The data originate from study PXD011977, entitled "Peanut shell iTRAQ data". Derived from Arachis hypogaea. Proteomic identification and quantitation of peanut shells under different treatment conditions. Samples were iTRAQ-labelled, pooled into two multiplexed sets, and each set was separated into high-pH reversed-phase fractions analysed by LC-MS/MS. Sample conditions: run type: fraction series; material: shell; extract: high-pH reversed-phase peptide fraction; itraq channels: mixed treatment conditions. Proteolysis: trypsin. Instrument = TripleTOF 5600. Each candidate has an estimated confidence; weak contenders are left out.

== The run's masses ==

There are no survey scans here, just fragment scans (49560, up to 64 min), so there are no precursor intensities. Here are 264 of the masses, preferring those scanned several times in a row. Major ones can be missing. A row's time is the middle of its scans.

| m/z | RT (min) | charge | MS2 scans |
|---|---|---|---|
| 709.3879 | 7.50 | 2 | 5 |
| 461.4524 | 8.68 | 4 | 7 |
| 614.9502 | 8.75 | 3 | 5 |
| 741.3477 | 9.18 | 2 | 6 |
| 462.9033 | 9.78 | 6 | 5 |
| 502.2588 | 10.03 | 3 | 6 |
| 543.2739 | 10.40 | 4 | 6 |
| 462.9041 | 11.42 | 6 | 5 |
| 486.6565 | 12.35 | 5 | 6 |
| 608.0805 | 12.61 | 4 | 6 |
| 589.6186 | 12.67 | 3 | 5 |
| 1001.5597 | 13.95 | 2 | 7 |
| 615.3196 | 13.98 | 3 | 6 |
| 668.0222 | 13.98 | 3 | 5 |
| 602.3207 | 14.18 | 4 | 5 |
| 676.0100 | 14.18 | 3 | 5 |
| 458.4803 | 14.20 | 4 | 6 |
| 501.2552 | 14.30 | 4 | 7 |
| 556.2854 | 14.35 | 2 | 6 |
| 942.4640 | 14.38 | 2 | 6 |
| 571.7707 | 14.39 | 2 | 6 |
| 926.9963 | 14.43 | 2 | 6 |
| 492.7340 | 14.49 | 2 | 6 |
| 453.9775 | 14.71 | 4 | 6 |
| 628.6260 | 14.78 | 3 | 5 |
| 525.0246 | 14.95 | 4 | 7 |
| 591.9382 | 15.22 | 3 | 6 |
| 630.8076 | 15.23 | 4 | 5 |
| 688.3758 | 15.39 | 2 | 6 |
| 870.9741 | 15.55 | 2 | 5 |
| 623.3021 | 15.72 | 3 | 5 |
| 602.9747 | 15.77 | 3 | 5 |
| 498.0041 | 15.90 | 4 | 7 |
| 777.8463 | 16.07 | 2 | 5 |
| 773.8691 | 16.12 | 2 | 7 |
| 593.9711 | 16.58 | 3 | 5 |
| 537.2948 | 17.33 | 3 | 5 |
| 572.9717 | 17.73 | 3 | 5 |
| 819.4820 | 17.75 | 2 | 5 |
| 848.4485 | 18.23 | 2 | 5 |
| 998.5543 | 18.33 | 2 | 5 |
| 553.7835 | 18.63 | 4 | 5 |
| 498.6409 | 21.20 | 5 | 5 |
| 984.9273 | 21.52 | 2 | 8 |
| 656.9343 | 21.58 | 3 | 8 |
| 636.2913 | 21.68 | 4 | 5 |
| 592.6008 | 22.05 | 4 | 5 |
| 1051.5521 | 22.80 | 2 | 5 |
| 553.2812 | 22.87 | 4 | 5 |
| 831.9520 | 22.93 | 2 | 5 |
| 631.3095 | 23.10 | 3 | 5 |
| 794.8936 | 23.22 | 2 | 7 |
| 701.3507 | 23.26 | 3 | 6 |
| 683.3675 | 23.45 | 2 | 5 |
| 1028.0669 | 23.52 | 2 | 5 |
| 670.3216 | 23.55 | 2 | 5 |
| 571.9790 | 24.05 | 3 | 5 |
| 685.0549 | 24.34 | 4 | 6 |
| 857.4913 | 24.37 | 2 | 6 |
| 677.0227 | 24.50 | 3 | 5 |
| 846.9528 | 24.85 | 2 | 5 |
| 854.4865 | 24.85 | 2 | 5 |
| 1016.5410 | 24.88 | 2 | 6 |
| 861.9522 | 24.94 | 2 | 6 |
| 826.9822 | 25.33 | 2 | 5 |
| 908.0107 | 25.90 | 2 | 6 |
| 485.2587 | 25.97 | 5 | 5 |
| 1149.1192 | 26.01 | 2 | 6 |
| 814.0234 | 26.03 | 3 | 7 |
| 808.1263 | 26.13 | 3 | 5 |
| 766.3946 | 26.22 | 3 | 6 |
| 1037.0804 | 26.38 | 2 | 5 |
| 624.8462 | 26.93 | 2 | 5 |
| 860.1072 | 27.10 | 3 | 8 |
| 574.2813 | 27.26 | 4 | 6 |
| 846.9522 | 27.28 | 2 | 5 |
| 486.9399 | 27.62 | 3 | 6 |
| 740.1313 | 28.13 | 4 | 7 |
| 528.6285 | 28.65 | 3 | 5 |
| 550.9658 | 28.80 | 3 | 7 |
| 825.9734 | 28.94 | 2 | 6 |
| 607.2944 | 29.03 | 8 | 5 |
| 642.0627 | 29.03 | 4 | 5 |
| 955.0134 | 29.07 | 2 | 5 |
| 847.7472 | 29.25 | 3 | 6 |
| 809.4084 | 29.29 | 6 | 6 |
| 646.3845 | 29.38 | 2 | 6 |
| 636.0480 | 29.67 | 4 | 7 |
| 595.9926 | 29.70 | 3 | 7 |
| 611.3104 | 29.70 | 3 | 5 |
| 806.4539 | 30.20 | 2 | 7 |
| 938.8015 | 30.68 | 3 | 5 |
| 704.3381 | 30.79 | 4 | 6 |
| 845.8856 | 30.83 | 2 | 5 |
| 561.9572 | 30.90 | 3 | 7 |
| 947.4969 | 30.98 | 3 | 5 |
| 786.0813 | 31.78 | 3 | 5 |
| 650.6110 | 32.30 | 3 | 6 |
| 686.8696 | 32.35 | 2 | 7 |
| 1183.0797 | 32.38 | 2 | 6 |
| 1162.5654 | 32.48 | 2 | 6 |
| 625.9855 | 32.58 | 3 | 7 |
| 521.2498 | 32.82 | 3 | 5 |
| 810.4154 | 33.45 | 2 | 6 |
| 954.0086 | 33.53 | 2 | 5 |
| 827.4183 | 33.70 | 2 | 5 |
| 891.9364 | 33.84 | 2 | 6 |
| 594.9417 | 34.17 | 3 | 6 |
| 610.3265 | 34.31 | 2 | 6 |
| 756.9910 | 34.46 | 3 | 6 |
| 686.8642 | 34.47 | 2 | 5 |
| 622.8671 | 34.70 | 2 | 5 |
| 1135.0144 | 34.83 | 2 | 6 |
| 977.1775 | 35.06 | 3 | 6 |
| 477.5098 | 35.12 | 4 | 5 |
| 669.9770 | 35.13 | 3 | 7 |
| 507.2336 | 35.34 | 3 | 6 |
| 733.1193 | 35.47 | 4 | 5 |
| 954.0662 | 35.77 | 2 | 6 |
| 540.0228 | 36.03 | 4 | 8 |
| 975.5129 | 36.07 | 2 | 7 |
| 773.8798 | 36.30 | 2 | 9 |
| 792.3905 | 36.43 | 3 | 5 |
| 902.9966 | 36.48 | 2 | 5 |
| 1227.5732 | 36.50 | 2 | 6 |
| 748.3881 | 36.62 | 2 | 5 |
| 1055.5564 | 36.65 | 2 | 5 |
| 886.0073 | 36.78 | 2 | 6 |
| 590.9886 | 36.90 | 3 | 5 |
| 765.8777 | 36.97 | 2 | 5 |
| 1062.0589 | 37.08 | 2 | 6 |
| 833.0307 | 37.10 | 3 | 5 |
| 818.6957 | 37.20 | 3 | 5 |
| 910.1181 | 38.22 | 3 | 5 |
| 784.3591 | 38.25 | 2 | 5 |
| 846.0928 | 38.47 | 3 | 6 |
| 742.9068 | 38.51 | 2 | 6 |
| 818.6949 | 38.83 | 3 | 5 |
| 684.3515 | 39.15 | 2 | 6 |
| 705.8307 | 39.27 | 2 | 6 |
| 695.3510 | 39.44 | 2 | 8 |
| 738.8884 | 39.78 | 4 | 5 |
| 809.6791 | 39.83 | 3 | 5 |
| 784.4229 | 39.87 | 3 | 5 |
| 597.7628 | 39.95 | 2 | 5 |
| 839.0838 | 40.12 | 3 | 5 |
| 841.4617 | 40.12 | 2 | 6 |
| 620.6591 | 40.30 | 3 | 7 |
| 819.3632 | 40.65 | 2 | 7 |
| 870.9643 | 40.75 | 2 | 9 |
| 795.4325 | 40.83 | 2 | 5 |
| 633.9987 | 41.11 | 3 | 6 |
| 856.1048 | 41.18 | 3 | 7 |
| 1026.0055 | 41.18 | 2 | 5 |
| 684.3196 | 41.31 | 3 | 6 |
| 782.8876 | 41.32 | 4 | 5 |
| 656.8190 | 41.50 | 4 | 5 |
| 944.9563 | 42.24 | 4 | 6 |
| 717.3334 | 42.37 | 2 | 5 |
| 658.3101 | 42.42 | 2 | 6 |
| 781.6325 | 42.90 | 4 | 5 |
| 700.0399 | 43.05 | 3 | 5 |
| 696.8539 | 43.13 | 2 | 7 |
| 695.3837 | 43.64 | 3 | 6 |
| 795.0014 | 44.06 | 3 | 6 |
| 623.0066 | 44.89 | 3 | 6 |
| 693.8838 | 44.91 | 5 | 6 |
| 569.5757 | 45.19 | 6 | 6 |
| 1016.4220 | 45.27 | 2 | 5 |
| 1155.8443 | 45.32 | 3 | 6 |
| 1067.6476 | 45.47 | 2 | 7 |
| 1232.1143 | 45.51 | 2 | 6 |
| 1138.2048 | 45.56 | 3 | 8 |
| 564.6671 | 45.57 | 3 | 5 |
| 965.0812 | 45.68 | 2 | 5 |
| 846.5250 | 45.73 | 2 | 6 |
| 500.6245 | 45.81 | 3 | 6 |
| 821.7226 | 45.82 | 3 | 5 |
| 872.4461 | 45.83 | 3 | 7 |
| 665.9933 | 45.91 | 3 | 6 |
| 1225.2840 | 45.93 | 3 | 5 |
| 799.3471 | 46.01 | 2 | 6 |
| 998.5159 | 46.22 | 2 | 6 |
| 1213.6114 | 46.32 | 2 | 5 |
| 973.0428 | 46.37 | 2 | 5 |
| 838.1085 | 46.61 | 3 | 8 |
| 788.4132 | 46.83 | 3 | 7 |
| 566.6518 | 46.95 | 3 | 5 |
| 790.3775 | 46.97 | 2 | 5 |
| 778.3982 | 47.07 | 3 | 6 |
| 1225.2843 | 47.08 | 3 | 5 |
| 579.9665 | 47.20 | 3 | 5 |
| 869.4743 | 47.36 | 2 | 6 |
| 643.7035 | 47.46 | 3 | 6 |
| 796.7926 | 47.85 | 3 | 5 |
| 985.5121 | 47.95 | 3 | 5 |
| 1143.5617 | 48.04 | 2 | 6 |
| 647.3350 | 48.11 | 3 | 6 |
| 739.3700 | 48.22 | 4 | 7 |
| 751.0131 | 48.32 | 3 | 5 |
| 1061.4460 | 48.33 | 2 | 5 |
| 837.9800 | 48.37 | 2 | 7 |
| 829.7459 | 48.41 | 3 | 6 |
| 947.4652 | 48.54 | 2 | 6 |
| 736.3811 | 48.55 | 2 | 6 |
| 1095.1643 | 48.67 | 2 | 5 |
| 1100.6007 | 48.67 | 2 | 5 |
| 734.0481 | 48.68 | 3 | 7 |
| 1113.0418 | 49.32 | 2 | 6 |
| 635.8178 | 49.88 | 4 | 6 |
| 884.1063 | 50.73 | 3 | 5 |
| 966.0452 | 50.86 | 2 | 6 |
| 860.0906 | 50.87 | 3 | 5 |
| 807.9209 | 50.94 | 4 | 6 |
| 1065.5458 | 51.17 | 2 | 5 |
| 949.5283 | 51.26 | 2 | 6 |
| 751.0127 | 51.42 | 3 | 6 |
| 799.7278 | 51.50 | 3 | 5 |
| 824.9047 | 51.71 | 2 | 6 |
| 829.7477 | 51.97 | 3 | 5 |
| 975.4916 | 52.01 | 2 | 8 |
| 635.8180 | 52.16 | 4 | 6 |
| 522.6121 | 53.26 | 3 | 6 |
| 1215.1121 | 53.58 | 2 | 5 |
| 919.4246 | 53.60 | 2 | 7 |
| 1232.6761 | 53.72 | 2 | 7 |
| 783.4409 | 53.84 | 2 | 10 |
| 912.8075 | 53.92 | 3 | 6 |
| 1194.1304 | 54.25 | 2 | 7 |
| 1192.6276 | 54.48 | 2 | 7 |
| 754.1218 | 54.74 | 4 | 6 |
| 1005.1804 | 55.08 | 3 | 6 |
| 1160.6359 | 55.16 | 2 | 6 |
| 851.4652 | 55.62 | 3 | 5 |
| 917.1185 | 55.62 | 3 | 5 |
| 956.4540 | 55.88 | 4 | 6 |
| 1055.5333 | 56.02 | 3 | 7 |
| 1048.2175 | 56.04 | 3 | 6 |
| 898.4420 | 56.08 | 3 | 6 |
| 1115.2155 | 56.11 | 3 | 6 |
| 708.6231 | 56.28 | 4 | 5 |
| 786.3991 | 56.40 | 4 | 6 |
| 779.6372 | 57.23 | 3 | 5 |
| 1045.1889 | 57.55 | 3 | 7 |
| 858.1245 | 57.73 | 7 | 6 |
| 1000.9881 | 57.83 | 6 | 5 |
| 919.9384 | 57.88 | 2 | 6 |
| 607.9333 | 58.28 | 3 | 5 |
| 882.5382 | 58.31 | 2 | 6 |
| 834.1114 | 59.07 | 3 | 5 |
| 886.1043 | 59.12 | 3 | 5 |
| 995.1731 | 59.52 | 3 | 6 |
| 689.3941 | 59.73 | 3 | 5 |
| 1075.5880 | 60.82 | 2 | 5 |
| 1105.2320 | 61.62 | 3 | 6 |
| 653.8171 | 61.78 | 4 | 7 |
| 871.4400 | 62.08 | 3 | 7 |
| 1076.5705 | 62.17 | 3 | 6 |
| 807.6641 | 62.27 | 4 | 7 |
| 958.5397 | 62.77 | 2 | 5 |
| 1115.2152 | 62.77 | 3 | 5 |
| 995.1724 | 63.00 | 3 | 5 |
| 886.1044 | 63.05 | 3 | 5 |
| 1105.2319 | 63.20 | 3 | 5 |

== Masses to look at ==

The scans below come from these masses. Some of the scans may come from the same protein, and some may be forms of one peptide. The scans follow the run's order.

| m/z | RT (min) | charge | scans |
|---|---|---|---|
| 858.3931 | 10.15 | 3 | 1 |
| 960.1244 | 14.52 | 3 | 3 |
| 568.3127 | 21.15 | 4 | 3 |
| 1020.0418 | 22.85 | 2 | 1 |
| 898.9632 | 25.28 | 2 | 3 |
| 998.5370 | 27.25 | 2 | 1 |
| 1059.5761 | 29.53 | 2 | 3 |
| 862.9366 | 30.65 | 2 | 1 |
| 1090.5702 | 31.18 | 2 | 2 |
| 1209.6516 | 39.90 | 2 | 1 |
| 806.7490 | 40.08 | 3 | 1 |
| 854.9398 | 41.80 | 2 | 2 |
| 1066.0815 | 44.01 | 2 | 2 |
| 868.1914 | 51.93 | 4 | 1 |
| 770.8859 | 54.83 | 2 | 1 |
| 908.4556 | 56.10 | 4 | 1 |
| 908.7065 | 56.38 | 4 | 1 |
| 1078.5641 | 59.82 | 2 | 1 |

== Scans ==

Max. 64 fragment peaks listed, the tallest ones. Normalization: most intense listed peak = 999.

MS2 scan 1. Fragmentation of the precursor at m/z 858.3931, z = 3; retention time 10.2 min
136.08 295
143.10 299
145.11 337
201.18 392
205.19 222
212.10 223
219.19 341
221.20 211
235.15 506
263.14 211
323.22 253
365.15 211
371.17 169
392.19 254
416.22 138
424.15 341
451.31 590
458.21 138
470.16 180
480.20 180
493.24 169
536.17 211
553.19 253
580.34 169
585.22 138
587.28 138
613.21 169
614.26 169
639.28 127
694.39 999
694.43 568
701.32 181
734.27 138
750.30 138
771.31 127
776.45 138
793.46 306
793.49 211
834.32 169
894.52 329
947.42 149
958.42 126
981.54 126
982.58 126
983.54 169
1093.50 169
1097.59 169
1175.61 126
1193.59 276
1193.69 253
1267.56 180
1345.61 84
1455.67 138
Plausible peptides:
1. YVEENDTLQSSNPDSTVNEK(+304.21) [almost certain, 99%]
Protein: Ras GTPase-activating protein-binding protein (Ahy_B01g056636, A0A445AZ83)
Interpreted peaks:
ion	m/z
imm. Y	136.08
a2	235.15
b2	263.14
b3	392.19
internal-LQSS	416.22
y1	451.31
y2	580.34
y3	694.39
b6	750.30
y4-NH3	776.45
y4	793.46
b7-NH3	834.32
y5	894.52
b8-NH3	947.42
y6	981.54
y8-H2O	1175.61
y8	1193.59

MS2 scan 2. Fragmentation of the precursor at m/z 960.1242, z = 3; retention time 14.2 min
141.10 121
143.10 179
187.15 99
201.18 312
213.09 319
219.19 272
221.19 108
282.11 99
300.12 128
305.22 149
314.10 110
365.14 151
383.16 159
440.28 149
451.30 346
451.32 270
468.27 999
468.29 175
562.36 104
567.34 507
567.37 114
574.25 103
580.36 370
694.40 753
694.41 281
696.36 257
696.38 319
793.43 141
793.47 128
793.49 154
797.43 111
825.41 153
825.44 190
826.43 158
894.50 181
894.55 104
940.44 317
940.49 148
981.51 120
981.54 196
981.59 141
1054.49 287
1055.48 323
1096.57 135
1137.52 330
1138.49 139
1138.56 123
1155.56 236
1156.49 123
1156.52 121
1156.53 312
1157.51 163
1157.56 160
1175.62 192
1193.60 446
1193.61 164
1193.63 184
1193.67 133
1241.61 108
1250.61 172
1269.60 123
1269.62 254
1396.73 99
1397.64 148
Against scan 1, the neutral mass is about 305.19 Da heavier. Recurring here: that scan's y1, y3, y4, y5 and y6. Moved by the same mass: scan 1's b6 to 1055.48.
Plausible peptides:
1. (+304.21)-YVEEN(+0.98)DTLQSSNPDSTVNEK(+304.21) [more likely than not, 70%]
2. (+304.21)-YVEENDTLQSSNPDSTVNEK(+304.21) isolated at M+1 [less likely, 10%]
3. other [less likely, 20%]
The extra dalton could be deamidation or an isotope peak.
Protein: Ras GTPase-activating protein-binding protein (Ahy_B01g056636, A0A445AZ83)
Interpreted peaks, taking the likeliest candidate:
ion	m/z
internal-PD	213.09
internal-PDS-H2O	282.11
internal-PDS	300.12
cleaved tag	305.22
a1	440.28
y1	451.32
b1	468.27
y2-H2O	562.36
b2	567.34
y2	580.36
y3	694.40
b3	696.38
y4	793.47
a4	797.43
b4	825.44
y5	894.50
b5	940.44
y6	981.54
b6	1055.48
y7	1096.57
b7-H2O	1138.49
b7	1156.53
b7 13C	1157.51
y8-H2O	1175.62
y8	1193.63
a8	1241.61
b8	1269.62
b9	1397.64

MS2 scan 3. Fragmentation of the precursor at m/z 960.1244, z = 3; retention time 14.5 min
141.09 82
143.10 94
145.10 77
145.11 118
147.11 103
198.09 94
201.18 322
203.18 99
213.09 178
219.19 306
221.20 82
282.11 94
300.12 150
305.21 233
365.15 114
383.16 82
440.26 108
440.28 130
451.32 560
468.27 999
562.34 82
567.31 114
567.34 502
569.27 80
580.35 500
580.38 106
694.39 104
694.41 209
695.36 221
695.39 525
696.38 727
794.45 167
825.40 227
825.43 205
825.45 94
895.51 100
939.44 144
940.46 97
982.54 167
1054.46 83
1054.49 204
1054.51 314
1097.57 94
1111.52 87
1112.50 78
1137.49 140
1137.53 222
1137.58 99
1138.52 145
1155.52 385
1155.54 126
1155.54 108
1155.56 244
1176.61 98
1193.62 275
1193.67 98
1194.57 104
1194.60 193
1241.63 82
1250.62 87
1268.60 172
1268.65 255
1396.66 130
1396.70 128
Plausible peptides:
1. (+304.21)-YVEENDTLQSSNPDSTVN(+0.98)EK(+304.21) [almost certain, 99%]
Protein: Ras GTPase-activating protein-binding protein (Ahy_B01g056636, A0A445AZ83)
Interpreted peaks:
ion	m/z
internal-PD	213.09
internal-PDS-H2O	282.11
internal-PDS	300.12
cleaved tag	305.21
a1	440.28
y1	451.32
b1	468.27
y2-H2O	562.34
b2	567.34
y2	580.35
y3	695.39
b3	696.38
y4	794.45
b4	825.43
y5	895.51
b5	939.44
b5 13C	940.46
y6	982.54
b6	1054.51
y7	1097.57
b7-H2O	1137.53
b7-NH3	1138.52
b7	1155.54
y8-H2O	1176.61
y8	1194.60
b8-H2O	1250.62
b8	1268.65
b9	1396.70

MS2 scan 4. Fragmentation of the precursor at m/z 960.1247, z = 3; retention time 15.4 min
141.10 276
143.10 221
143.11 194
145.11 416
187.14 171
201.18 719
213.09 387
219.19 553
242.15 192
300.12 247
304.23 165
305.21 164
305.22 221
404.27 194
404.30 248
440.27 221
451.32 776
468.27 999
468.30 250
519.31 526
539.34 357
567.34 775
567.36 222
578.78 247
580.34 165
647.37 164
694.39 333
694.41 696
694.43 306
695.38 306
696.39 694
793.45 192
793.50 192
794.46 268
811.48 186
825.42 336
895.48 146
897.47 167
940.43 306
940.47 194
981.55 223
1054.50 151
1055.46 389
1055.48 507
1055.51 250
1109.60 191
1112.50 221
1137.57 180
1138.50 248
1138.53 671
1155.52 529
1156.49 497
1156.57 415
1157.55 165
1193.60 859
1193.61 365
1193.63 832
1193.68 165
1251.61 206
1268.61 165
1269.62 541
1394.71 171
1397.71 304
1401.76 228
The same precursor as scan 3. A modification may sit on another residue here, which would move the fragments between the two sites. The peaks in common include that scan's b1, b2, b3, b4, y1 and y2.
Plausible peptides:
1. (+304.21)-YVEEN(+0.98)DTLQSSNPDSTVNEK(+304.21) [almost certain, 98%]
Protein: Ras GTPase-activating protein-binding protein (Ahy_B01g056636, A0A445AZ83)
Interpreted peaks:
ion	m/z
internal-PD	213.09
internal-LQ	242.15
internal-PDS	300.12
a1	440.27
y1	451.32
b1	468.27
a2	539.34
b2	567.34
y2	580.34
y3	694.41
b3	696.39
y4	793.45
b4	825.42
b5	940.47
y6	981.55
b6	1055.48
b7-H2O	1138.53
b7	1156.57
y8	1193.63
b8-H2O	1251.61
b8	1269.62
y10	1394.71
b9	1397.71

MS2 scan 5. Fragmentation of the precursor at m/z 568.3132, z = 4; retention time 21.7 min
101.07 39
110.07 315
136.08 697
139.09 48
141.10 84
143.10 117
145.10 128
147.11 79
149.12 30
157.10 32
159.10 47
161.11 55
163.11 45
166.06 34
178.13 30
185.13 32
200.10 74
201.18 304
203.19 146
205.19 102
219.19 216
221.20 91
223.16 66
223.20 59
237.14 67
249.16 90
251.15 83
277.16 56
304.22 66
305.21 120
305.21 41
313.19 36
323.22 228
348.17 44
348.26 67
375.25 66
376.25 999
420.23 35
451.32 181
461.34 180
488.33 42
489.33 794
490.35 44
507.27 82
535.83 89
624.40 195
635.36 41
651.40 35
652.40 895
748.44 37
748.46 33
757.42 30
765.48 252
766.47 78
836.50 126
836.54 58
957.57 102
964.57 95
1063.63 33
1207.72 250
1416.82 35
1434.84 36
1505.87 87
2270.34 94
Plausible peptides:
1. (+304.21)-ALYHALPMTYVSAPK(+304.21) [about even, 55%]
2. other [about even, 45%]
Protein: HORMA domain-containing protein (Ahy_B10g101552, A0A444X021), if the peptide is right
Interpreted peaks:
ion	m/z
imm. H	110.07
imm. Y	136.08
internal-AL	185.13
internal-LY-CO	249.16
internal-LY	277.16
cleaved tag	305.21
a1	348.26
b1	376.25
y1	451.32
a2	461.34
b2	489.33
a3	624.40
b3	652.40

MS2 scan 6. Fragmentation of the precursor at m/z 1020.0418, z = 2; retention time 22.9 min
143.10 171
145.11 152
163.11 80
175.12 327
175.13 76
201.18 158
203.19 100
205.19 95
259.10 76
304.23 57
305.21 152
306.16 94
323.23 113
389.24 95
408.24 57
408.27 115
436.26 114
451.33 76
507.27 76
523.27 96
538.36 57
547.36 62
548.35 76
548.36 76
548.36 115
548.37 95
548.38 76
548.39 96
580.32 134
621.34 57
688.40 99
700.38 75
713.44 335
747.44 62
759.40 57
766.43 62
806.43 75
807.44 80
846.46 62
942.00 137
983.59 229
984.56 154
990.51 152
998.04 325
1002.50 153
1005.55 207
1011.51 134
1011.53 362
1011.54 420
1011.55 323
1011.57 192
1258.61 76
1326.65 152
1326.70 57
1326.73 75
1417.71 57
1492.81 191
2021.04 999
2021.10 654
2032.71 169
Plausible peptides:
1. (+304.21)-MSGFLSENRPVQTLR [almost certain, 99%]
Protein: 2-oxoglutarate dehydrogenase, mitochondrial (Ahy_A04g017206, A0A445DAD3)
Interpreted peaks:
ion	m/z
y1	175.12
y3	389.24
a1	408.27
b1	436.26
b2	523.27
b3	580.32
y6	713.44
y8	983.59
parent-NH3^2	1011.54
b9	1326.65

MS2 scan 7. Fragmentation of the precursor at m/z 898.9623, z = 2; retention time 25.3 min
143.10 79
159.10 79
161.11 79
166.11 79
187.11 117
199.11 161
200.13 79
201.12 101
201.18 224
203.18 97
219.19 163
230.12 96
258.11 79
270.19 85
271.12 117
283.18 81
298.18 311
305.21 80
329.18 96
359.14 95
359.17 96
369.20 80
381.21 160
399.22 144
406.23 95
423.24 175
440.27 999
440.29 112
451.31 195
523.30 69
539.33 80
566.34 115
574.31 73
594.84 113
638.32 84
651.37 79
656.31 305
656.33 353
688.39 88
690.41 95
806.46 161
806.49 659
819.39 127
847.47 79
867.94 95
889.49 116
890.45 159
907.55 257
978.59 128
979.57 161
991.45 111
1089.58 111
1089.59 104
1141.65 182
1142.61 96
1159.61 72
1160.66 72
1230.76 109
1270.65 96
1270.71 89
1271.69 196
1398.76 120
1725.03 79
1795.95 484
Plausible peptides:
1. (+42.01)-GVVTQEYATPVAVPPAR [almost certain, 99%]
Protein: Bet v I/Major latex protein domain-containing protein (Ahy_Scaffold6g108207, A0A444WPL4)
Interpreted peaks:
ion	m/z
b2	199.11
internal-VT	201.12
internal-TQ	230.12
internal-QE	258.11
a3	270.19
b3	298.18
internal-VTQ	329.18
b4-H2O	381.21
b4	399.22
y4-NH3	423.24
y4	440.27
y5	539.33
b6-H2O	638.32
b6	656.33
y8	806.49
b7	819.39
b8	890.45
y9	907.55
y10	978.59
b9	991.45
y11	1141.65
y12	1270.71
y13	1398.76

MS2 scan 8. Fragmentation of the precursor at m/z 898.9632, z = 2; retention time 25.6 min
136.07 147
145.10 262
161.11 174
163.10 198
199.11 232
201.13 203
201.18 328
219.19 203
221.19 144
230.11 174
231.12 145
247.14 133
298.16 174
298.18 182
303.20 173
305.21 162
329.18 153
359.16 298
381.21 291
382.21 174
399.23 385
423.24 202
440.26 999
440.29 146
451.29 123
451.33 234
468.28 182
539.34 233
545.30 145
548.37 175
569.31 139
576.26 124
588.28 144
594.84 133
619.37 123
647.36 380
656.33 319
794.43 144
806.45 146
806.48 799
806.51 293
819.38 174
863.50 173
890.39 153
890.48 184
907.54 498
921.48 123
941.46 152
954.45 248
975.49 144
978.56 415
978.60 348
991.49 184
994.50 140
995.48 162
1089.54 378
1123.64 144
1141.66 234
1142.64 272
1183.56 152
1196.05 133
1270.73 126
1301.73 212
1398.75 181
Same precursor as scan 7 and at about the same time. Recurring here: that scan's b7, y4, y5, y8, y9, y11, y12 and y13.
Plausible peptides:
1. (+42.01)-GVVTQEYATPVAVPPAR [almost certain, 99%]
Protein: Bet v I/Major latex protein domain-containing protein (Ahy_Scaffold6g108207, A0A444WPL4)
Interpreted peaks:
ion	m/z
imm. Y	136.07
b2	199.11
internal-VT	201.13
internal-TQ	230.11
b3	298.18
internal-VTQ	329.18
internal-TQE	359.16
b4-H2O	381.21
b4	399.23
y4-NH3	423.24
y4	440.26
y5	539.34
b6	656.33
y8	806.48
b7	819.38
b8	890.39
parent-NH3^2	890.48
y9	907.54
y10	978.56
b9	991.49
y11-H2O	1123.64
y11	1141.66
y12	1270.73
y13	1398.75

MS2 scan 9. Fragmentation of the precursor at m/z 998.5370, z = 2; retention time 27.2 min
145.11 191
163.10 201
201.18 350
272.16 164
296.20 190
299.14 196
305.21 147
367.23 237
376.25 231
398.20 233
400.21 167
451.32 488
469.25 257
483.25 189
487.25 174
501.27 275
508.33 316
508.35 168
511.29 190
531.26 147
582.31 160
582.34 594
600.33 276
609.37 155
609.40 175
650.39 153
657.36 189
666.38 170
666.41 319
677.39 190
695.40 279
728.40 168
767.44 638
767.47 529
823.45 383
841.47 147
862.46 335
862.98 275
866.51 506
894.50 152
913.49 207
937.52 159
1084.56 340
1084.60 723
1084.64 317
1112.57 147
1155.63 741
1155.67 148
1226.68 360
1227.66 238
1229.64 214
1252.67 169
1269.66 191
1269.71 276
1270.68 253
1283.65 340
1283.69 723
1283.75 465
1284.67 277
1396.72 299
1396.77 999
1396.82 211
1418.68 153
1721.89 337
Plausible peptides:
1. LASQTVLGAASMVTGTGK(+304.21) [almost certain, 99%]
Protein: Pyrroline-5-carboxylate reductase (Ahy_A06g026881, A0A445CM34)
Interpreted peaks:
ion	m/z
b3	272.16
cleaved tag	305.21
b4	400.21
y1	451.32
b5-H2O	483.25
b5	501.27
y2	508.33
b6-H2O	582.31
b6	600.33
y3	609.40
y4	666.41
b7-H2O	695.40
y5	767.47
b9-H2O	823.45
b9	841.47
y15^2	862.98
y6	866.51
b10-H2O	894.50
y8	1084.60
b12-H2O	1112.57
y9	1155.63
y10	1226.68
b13	1229.64
y11	1283.69
y12	1396.77

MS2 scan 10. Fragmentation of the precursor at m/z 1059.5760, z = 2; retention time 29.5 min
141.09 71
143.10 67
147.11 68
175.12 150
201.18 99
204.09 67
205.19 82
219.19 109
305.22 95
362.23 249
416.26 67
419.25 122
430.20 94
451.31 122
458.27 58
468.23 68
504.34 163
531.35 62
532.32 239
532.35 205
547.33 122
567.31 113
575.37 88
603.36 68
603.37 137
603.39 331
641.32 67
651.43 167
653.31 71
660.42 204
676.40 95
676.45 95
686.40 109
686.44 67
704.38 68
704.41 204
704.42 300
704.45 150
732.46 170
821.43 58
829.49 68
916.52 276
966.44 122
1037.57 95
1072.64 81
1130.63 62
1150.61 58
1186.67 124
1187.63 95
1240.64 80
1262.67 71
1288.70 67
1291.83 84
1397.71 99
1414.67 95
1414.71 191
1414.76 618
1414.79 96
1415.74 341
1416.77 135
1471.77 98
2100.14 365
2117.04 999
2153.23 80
Plausible peptides:
1. (+304.21)-GGLATPMGGGVSSLNVQLR [almost certain, 99%]
Protein: Isopropylmalate dehydrogenase-like domain-containing protein (Ahy_Scaffold1g107188, A0A444WUX6)
Interpreted peaks:
ion	m/z
y1	175.12
b1	362.23
y3	416.26
b2	419.25
a3	504.34
b3	532.35
b4	603.37
b5-H2O	686.40
b5	704.42
y7	829.49
y8	916.52
y10	1072.64
y12	1186.67
y14-NH3	1397.71
y14	1414.76
y14 13C	1415.74
y14 13C2	1416.77
b14-H2O	1471.77

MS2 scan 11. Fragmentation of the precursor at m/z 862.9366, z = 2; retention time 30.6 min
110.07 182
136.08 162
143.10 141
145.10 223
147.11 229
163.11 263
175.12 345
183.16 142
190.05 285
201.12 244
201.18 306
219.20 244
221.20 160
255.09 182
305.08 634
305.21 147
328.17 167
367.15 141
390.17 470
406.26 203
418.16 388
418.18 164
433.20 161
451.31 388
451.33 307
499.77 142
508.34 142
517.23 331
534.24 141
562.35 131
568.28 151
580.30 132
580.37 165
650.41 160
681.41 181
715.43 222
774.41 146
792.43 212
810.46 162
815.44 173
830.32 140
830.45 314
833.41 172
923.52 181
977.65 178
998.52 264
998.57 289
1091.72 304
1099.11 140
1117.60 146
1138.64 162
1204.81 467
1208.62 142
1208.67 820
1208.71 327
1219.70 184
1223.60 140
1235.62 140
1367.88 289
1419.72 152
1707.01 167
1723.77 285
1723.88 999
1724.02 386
Plausible peptides:
1. (+42.01)-M(+15.99)DIVPIPADTYK(+304.21) [almost certain, 99%]
Protein: Pyrroline-5-carboxylate reductase (Ahy_A06g026881, A0A445CM34)
Interpreted peaks:
ion	m/z
imm. Y	136.08
b1	190.05
b2	305.08
cleaved tag	305.21
a3	390.17
b3	418.16
y1	451.31
y6^2	499.77
b4	517.23
y3	715.43
y4	830.45
y6	998.57
y8	1208.67

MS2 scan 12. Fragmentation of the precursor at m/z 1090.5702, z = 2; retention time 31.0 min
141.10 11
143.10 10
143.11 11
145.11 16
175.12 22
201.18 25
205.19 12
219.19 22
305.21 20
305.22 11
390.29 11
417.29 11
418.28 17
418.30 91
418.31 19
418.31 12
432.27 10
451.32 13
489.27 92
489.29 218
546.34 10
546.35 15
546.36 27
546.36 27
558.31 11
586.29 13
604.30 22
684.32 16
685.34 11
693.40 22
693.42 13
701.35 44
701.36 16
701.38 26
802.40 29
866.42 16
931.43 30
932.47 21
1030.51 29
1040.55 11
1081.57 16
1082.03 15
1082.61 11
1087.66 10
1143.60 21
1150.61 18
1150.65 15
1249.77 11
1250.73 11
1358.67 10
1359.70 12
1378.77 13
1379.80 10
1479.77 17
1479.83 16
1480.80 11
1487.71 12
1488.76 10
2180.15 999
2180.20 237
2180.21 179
Plausible peptides:
1. (+304.21)-IQFESQLVETPN(+0.98)GGSLR [almost certain, 98%]
Protein: a variant or close relative of Bet v I/Major latex protein domain-containing protein (Ahy_Scaffold6g108207, A0A444WPL4)
Interpreted peaks:
ion	m/z
y1	175.12
cleaved tag	305.21
a1	390.29
b1	418.30
y4	432.27
y5	489.29
b2	546.36
y6-H2O	586.29
y6	604.30
y7-NH3	684.32
b3	693.42
y7	701.36
y8	802.40
y9	931.43
y10	1030.51
parent-H2O^2	1081.57
parent-NH3^2	1082.03
y11	1143.60
b7	1150.65
y13	1358.67
b9	1378.77
b10	1479.77
y14	1487.71
parent	2180.15

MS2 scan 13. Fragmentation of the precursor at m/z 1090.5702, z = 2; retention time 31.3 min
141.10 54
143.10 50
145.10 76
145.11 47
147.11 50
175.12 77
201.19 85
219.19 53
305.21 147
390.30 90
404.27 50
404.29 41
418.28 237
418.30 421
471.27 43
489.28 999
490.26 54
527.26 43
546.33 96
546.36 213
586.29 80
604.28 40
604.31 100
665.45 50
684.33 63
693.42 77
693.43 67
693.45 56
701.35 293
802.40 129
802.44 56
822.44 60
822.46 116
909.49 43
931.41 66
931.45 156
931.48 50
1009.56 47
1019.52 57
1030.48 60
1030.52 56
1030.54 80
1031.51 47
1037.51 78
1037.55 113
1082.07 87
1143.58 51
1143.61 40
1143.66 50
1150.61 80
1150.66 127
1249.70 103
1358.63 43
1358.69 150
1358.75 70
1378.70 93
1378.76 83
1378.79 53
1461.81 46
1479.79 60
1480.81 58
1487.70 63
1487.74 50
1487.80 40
The same precursor as scan 12 and at about the same time. The peaks in common include that scan's b10, y1, y5, y7, y8, y10, y11 and y13.
Plausible peptides:
1. (+304.21)-IQFESQLVETPN(+0.98)GGSLR [highly likely, 95%]
Protein: a variant or close relative of Bet v I/Major latex protein domain-containing protein (Ahy_Scaffold6g108207, A0A444WPL4)
Interpreted peaks:
ion	m/z
y1	175.12
cleaved tag	305.21
a1	390.30
b1	418.30
y5-H2O	471.27
y5	489.28
internal-PN(+0.98)GGSL	527.26
b2	546.36
y6-H2O	586.29
y6	604.31
a3	665.45
y7-NH3	684.33
b3	693.43
y7	701.35
y8	802.40
b4	822.46
b5	909.49
y9	931.45
a6	1009.56
b6-H2O	1019.52
y10	1030.52
y10 13C	1031.51
b6	1037.55
parent-NH3^2	1082.07
y11	1143.61
b7	1150.66
b8	1249.70
y13	1358.69
b9	1378.76
b10-H2O	1461.81
b10	1479.79
b10 13C	1480.81
y14	1487.74

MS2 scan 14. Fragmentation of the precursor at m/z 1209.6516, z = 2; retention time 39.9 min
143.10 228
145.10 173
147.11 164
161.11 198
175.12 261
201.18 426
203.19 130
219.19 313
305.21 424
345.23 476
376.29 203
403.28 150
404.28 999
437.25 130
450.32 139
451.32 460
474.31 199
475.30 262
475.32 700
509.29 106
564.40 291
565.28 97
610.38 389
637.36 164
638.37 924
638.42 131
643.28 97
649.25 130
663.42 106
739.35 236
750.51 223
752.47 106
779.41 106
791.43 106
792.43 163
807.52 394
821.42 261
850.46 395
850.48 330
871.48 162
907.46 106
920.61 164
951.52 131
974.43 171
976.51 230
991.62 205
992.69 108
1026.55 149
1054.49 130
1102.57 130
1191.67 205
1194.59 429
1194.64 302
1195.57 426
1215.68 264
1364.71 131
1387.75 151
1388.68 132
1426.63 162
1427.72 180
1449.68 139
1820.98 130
Plausible peptides:
1. (+304.21)-VAYPDGFEEDAIGSVLK(+304.21) [almost certain, 99%]
Protein: Protein kinase domain-containing protein (Ahy_B09g097333, A0A444XPC4)
Interpreted peaks:
ion	m/z
cleaved tag	305.21
a1	376.29
b1	404.28
y1	451.32
b2	475.32
y2	564.40
a3	610.38
b3	638.37
y4	750.51
y5	807.52
b5	850.46
b6	907.46
y6	920.61
y7	991.62
y10	1364.71
b10	1427.72

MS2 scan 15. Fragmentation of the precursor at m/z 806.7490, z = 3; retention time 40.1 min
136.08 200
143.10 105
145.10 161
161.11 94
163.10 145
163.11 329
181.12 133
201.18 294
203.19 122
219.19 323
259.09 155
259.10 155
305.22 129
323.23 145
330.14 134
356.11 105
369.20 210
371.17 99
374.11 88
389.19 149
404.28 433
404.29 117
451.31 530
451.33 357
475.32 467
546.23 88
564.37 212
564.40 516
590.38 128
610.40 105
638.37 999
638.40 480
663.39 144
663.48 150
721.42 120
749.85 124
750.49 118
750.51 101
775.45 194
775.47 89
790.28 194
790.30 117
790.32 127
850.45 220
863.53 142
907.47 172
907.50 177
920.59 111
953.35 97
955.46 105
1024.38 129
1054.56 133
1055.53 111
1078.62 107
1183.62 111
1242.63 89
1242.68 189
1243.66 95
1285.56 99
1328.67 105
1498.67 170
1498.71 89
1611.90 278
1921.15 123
Same neutral mass as scan 14, in a different charge state and at about the same time. Recurring here: scan 14's b2, b3, b5, b6, y1, y2, y4 and y6.
Plausible peptides:
1. (+304.21)-VAYPDGFEEDAIGSVLK(+304.21) [almost certain, 99%]
Protein: Protein kinase domain-containing protein (Ahy_B09g097333, A0A444XPC4)
Interpreted peaks:
ion	m/z
imm. Y	136.08
cleaved tag	305.22
internal-EED-H2O	356.11
internal-EED	374.11
b1	404.28
y1	451.31
b2	475.32
y2	564.40
a3	610.40
b3	638.37
y3	663.48
y4	750.51
b5	850.45
b6	907.47
y6	920.59
b7	1054.56
b8	1183.62
b11	1498.71

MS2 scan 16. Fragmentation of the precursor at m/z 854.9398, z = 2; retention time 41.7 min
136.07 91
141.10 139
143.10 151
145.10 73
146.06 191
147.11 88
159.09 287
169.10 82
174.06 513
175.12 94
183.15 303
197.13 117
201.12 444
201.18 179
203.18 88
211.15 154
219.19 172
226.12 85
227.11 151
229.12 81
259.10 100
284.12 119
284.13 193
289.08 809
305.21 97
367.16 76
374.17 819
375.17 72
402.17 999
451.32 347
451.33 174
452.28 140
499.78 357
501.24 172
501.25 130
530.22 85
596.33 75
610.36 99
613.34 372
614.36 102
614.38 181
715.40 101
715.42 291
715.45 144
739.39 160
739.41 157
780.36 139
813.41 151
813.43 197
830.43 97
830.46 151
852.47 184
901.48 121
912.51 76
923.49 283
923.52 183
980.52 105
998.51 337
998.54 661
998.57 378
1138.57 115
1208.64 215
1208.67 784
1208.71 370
Against scan 11, the neutral mass is about 15.99 Da lighter. The peaks in common include that scan's y1, y3, y4, y6, y6^2 and y8. Moved by the same mass: scan 11's b1 to 174.06, b2 to 289.08, b3 to 402.17, b4 to 501.24.
Plausible peptides:
1. (+42.01)-MDIVPIPADTYK(+304.21) [almost certain, 99%]
Protein: Pyrroline-5-carboxylate reductase (Ahy_A06g026881, A0A445CM34)
Interpreted peaks:
ion	m/z
imm. Y	136.07
internal-PA-CO	141.10
a1	146.06
internal-PA	169.10
b1	174.06
internal-VP	197.13
internal-DI-CO	201.12
internal-DI	229.12
internal-PAD	284.13
b2	289.08
cleaved tag	305.21
a3	374.17
a3 13C	375.17
b3	402.17
y1	451.32
y6^2	499.78
b4	501.24
y8-NH3^2	596.33
y2	614.38
y3	715.42
y4-NH3	813.43
y4	830.46
y5	901.48
y6-H2O	980.52
y6	998.54
y8	1208.67

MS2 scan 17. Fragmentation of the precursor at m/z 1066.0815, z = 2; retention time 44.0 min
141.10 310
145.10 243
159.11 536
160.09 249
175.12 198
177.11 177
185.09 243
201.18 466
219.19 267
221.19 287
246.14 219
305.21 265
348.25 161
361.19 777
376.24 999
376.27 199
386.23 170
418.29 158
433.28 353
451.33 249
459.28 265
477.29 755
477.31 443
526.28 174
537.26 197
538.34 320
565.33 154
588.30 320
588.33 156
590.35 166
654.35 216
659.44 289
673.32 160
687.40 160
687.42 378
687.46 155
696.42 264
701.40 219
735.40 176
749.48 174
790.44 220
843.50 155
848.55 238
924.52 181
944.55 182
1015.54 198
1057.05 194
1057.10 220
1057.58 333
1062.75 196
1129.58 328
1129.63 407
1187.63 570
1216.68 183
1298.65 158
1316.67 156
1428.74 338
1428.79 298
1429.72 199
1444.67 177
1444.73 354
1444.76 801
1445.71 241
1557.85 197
Plausible peptides:
1. (+304.21)-ATPLPMSPLESLASSAVR [almost certain, 99%]
Protein: Pyruvate kinase (Ahy_A05g023588, A0A445D3V5)
Interpreted peaks:
ion	m/z
y1	175.12
cleaved tag	305.21
a1	348.25
b1	376.24
b2-H2O	459.28
b2	477.29
y11^2	565.33
y6	590.35
a4	659.44
b4	687.42
y8	790.44
y10-NH3	1015.54
parent-H2O^2	1057.10
parent-NH3^2	1057.58
y11	1129.63
y12	1216.68
b11	1428.79
y14	1444.76
y15	1557.85

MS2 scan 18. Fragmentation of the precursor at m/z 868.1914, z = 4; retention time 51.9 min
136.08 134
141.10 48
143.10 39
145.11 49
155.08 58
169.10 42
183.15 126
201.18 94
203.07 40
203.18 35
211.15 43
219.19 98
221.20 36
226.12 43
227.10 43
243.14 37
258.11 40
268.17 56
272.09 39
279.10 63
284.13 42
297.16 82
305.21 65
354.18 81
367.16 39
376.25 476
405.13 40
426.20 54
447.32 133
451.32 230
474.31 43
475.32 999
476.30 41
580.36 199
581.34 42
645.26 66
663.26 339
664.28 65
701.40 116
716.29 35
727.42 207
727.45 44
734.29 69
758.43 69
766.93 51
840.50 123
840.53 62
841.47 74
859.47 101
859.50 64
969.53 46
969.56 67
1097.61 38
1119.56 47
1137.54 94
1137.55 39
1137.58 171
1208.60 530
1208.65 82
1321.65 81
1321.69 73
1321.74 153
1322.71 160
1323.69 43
Plausible peptides:
1. (+304.21)-AVPEGTYDAIIVDSSDPIGPAQELFEK(+304.21) [almost certain, 99%]
Protein: spermidine synthase (Ahy_A05g025310, A0A445D8G8)
Interpreted peaks:
ion	m/z
imm. Y	136.08
internal-PA-CO	141.10
internal-GP	155.08
internal-PA	169.10
internal-PI-CO	183.15
internal-DS	203.07
internal-PI	211.15
internal-GPA	226.12
internal-PE	227.10
internal-QE	258.11
internal-PIG	268.17
internal-YD	279.10
internal-PEG	284.13
internal-PAQ	297.16
cleaved tag	305.21
internal-GPAQ	354.18
b1	376.25
internal-DSSD	405.13
internal-PAQE	426.20
a2	447.32
y1	451.32
b2	475.32
y2	580.36
internal-PEGTYD	663.26
internal-PEGTYD 13C	664.28
b4	701.40
y3	727.42
b5	758.43
y11^2	766.93
y4	840.53
b6-H2O	841.47
b6	859.47
y5	969.56
y6	1097.61
b8-H2O	1119.56
b8	1137.58
b9	1208.60
b10	1321.69
y9	1322.71

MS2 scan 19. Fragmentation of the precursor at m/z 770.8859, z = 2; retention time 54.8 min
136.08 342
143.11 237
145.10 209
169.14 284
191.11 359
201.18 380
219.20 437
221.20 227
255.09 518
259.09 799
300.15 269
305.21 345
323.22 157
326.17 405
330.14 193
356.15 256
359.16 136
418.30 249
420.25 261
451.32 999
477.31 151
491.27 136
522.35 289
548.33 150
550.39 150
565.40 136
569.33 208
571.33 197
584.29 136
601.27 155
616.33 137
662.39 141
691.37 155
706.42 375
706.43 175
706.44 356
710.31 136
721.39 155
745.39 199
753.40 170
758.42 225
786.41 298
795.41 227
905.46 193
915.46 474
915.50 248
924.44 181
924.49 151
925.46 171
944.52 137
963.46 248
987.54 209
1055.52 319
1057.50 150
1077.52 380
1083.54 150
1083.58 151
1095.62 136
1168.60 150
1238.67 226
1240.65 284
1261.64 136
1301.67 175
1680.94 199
Plausible peptides: none found

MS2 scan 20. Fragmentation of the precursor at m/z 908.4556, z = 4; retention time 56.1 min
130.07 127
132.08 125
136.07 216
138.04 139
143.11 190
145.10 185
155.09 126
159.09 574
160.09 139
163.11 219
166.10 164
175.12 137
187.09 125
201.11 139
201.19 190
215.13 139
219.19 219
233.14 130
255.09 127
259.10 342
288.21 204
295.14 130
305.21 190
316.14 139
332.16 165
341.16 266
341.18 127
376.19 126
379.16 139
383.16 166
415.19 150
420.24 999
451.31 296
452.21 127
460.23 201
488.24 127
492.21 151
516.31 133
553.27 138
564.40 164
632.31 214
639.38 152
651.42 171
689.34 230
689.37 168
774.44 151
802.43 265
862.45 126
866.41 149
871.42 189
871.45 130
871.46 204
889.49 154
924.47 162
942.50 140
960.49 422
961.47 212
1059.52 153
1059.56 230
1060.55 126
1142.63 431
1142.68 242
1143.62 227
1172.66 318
Plausible peptides:
1. (+304.21)-DPNGISAVIPGWFSEISPMWPGEAHSLK(+304.21) [about even, 60%]
2. (+304.21)-RMYLSTSPSSANLTGFSTSHHRPSC(+57.02)LK(+304.21) [less likely, 5%]
3. other [less likely, 35%]
More than one sequence is compatible with the scan.
Protein: spermidine synthase (Ahy_A05g025310, A0A445D8G8), if the peptide is right
Interpreted peaks, taking the likeliest candidate:
ion	m/z
imm. W	159.09
imm. W 13C	160.09
cleaved tag	305.21
internal-PGW	341.16
b1	420.24
y1	451.31
internal-PGEAH	492.21
y2	564.40
y3	651.42
b6-NH3	871.45
b7-NH3	942.50
y16^2	1060.55
y8	1142.63
y8 13C	1143.62

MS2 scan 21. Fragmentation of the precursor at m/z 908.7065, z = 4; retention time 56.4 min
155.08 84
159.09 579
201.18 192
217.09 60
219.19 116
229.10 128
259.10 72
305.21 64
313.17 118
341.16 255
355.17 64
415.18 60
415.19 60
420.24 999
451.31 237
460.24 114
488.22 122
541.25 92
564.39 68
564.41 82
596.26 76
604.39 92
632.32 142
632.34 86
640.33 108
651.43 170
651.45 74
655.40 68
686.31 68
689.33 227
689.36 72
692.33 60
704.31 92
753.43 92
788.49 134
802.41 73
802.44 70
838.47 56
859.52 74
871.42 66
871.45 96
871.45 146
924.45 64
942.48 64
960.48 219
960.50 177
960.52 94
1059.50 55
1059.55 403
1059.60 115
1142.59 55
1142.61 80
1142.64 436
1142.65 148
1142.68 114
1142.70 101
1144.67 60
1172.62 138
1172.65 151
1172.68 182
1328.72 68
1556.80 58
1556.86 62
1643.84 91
Plausible peptides:
1. (+304.21)-DPN(+0.98)GISAVIPGWFSEISPMWPGEAHSLK(+304.21) [almost certain, 98%]
Protein: spermidine synthase (Ahy_A05g025310, A0A445D8G8)
Interpreted peaks:
ion	m/z
internal-PG	155.08
imm. W	159.09
internal-PM	229.10
cleaved tag	305.21
internal-PGW	341.16
internal-PMW	415.18
b1	420.24
y1	451.31
internal-PGWF	488.22
internal-PN(+0.98)GISA	541.25
y2	564.41
b3	632.32
y3	651.43
b4	689.33
internal-PGWFSE	704.31
y4	788.49
b5	802.44
y5	859.52
b6-H2O	871.45
b7-H2O	942.48
b7	960.50
b8	1059.55
y8	1142.65
b9	1172.65
y9	1328.72
y11	1556.80
y12	1643.84

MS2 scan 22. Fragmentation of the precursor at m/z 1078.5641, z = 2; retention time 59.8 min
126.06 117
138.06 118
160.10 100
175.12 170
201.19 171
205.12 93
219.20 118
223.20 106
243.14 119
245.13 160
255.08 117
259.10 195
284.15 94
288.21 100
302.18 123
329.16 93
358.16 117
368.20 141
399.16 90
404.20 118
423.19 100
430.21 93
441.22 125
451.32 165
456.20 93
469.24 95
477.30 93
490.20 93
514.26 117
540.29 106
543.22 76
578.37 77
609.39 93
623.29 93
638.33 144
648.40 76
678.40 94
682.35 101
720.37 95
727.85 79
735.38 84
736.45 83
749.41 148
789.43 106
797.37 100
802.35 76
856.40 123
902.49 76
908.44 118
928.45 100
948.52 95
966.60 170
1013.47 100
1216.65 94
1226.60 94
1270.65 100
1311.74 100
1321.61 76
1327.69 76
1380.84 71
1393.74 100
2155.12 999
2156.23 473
Plausible peptides: none found

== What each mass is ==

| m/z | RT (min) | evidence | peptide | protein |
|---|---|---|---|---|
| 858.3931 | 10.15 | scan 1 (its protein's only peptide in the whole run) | YVEENDTLQSSNPDSTVNEK(+304.21) | Ras GTPase-activating protein-binding protein (A0A445AZ83) (rests on one peptide) |
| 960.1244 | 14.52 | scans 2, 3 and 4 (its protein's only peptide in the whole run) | (+304.21)-YVEENDTLQSSNPDSTVN(+0.98)EK(+304.21) | Ras GTPase-activating protein-binding protein (A0A445AZ83) (rests on one peptide) |
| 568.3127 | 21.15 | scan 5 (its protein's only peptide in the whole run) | (+304.21)-ALYHALPMTYVSAPK(+304.21) (uncertain) | HORMA domain-containing protein (A0A444X021), if the peptide is right (rests on one peptide) |
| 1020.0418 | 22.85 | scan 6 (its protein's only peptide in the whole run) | (+304.21)-MSGFLSENRPVQTLR | 2-oxoglutarate dehydrogenase, mitochondrial (A0A445DAD3) (rests on one peptide) |
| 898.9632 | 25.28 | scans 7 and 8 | (+42.01)-GVVTQEYATPVAVPPAR | Bet v I/Major latex protein domain-containing protein (A0A444WPL4) |
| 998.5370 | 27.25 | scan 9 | LASQTVLGAASMVTGTGK(+304.21) | Pyrroline-5-carboxylate reductase (A0A445CM34) |
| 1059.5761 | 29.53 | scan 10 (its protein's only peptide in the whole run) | (+304.21)-GGLATPMGGGVSSLNVQLR | Isopropylmalate dehydrogenase-like domain-containing protein (A0A444WUX6) (rests on one peptide) |
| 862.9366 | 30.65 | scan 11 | (+42.01)-M(+15.99)DIVPIPADTYK(+304.21) | Pyrroline-5-carboxylate reductase (A0A445CM34) |
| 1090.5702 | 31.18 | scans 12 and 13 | (+304.21)-IQFESQLVETPN(+0.98)GGSLR | a variant or close relative of Bet v I/Major latex protein domain-containing protein (A0A444WPL4) |
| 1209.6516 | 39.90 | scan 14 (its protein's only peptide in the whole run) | (+304.21)-VAYPDGFEEDAIGSVLK(+304.21) | Protein kinase domain-containing protein (A0A444XPC4) (rests on one peptide) |
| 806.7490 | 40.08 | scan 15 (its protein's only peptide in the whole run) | (+304.21)-VAYPDGFEEDAIGSVLK(+304.21) | Protein kinase domain-containing protein (A0A444XPC4) (rests on one peptide) |
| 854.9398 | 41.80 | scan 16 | (+42.01)-MDIVPIPADTYK(+304.21) | Pyrroline-5-carboxylate reductase (A0A445CM34) |
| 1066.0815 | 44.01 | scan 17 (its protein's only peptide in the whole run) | (+304.21)-ATPLPMSPLESLASSAVR | Pyruvate kinase (A0A445D3V5) (rests on one peptide) |
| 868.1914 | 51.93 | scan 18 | (+304.21)-AVPEGTYDAIIVDSSDPIGPAQELFEK(+304.21) | spermidine synthase (A0A445D8G8) |
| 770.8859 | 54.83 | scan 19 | no label | - |
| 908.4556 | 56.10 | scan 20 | (+304.21)-DPNGISAVIPGWFSEISPMWPGEAHSLK(+304.21) (uncertain) | spermidine synthase (A0A445D8G8), if the peptide is right |
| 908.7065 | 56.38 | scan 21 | (+304.21)-DPN(+0.98)GISAVIPGWFSEISPMWPGEAHSLK(+304.21) | spermidine synthase (A0A445D8G8) |
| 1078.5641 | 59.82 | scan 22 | no label | - |

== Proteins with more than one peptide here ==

- Scans 7, 8, 12 and 13: 2 peptides of Bet v I/Major latex protein domain-containing protein (Ahy_Scaffold6g108207, A0A444WPL4) or of its close relatives.
- Scans 9, 11 and 16: 2 peptides of Pyrroline-5-carboxylate reductase (Ahy_A06g026881, A0A445CM34). These scans cover residues 1-12 and 240-257 of its 304 residues.
- Scans 18 and 21: 2 peptides of spermidine synthase (Ahy_A05g025310, A0A445D8G8). These scans cover residues 38-65 and 191-217 of its 355 residues. Scan 20 may belong here too.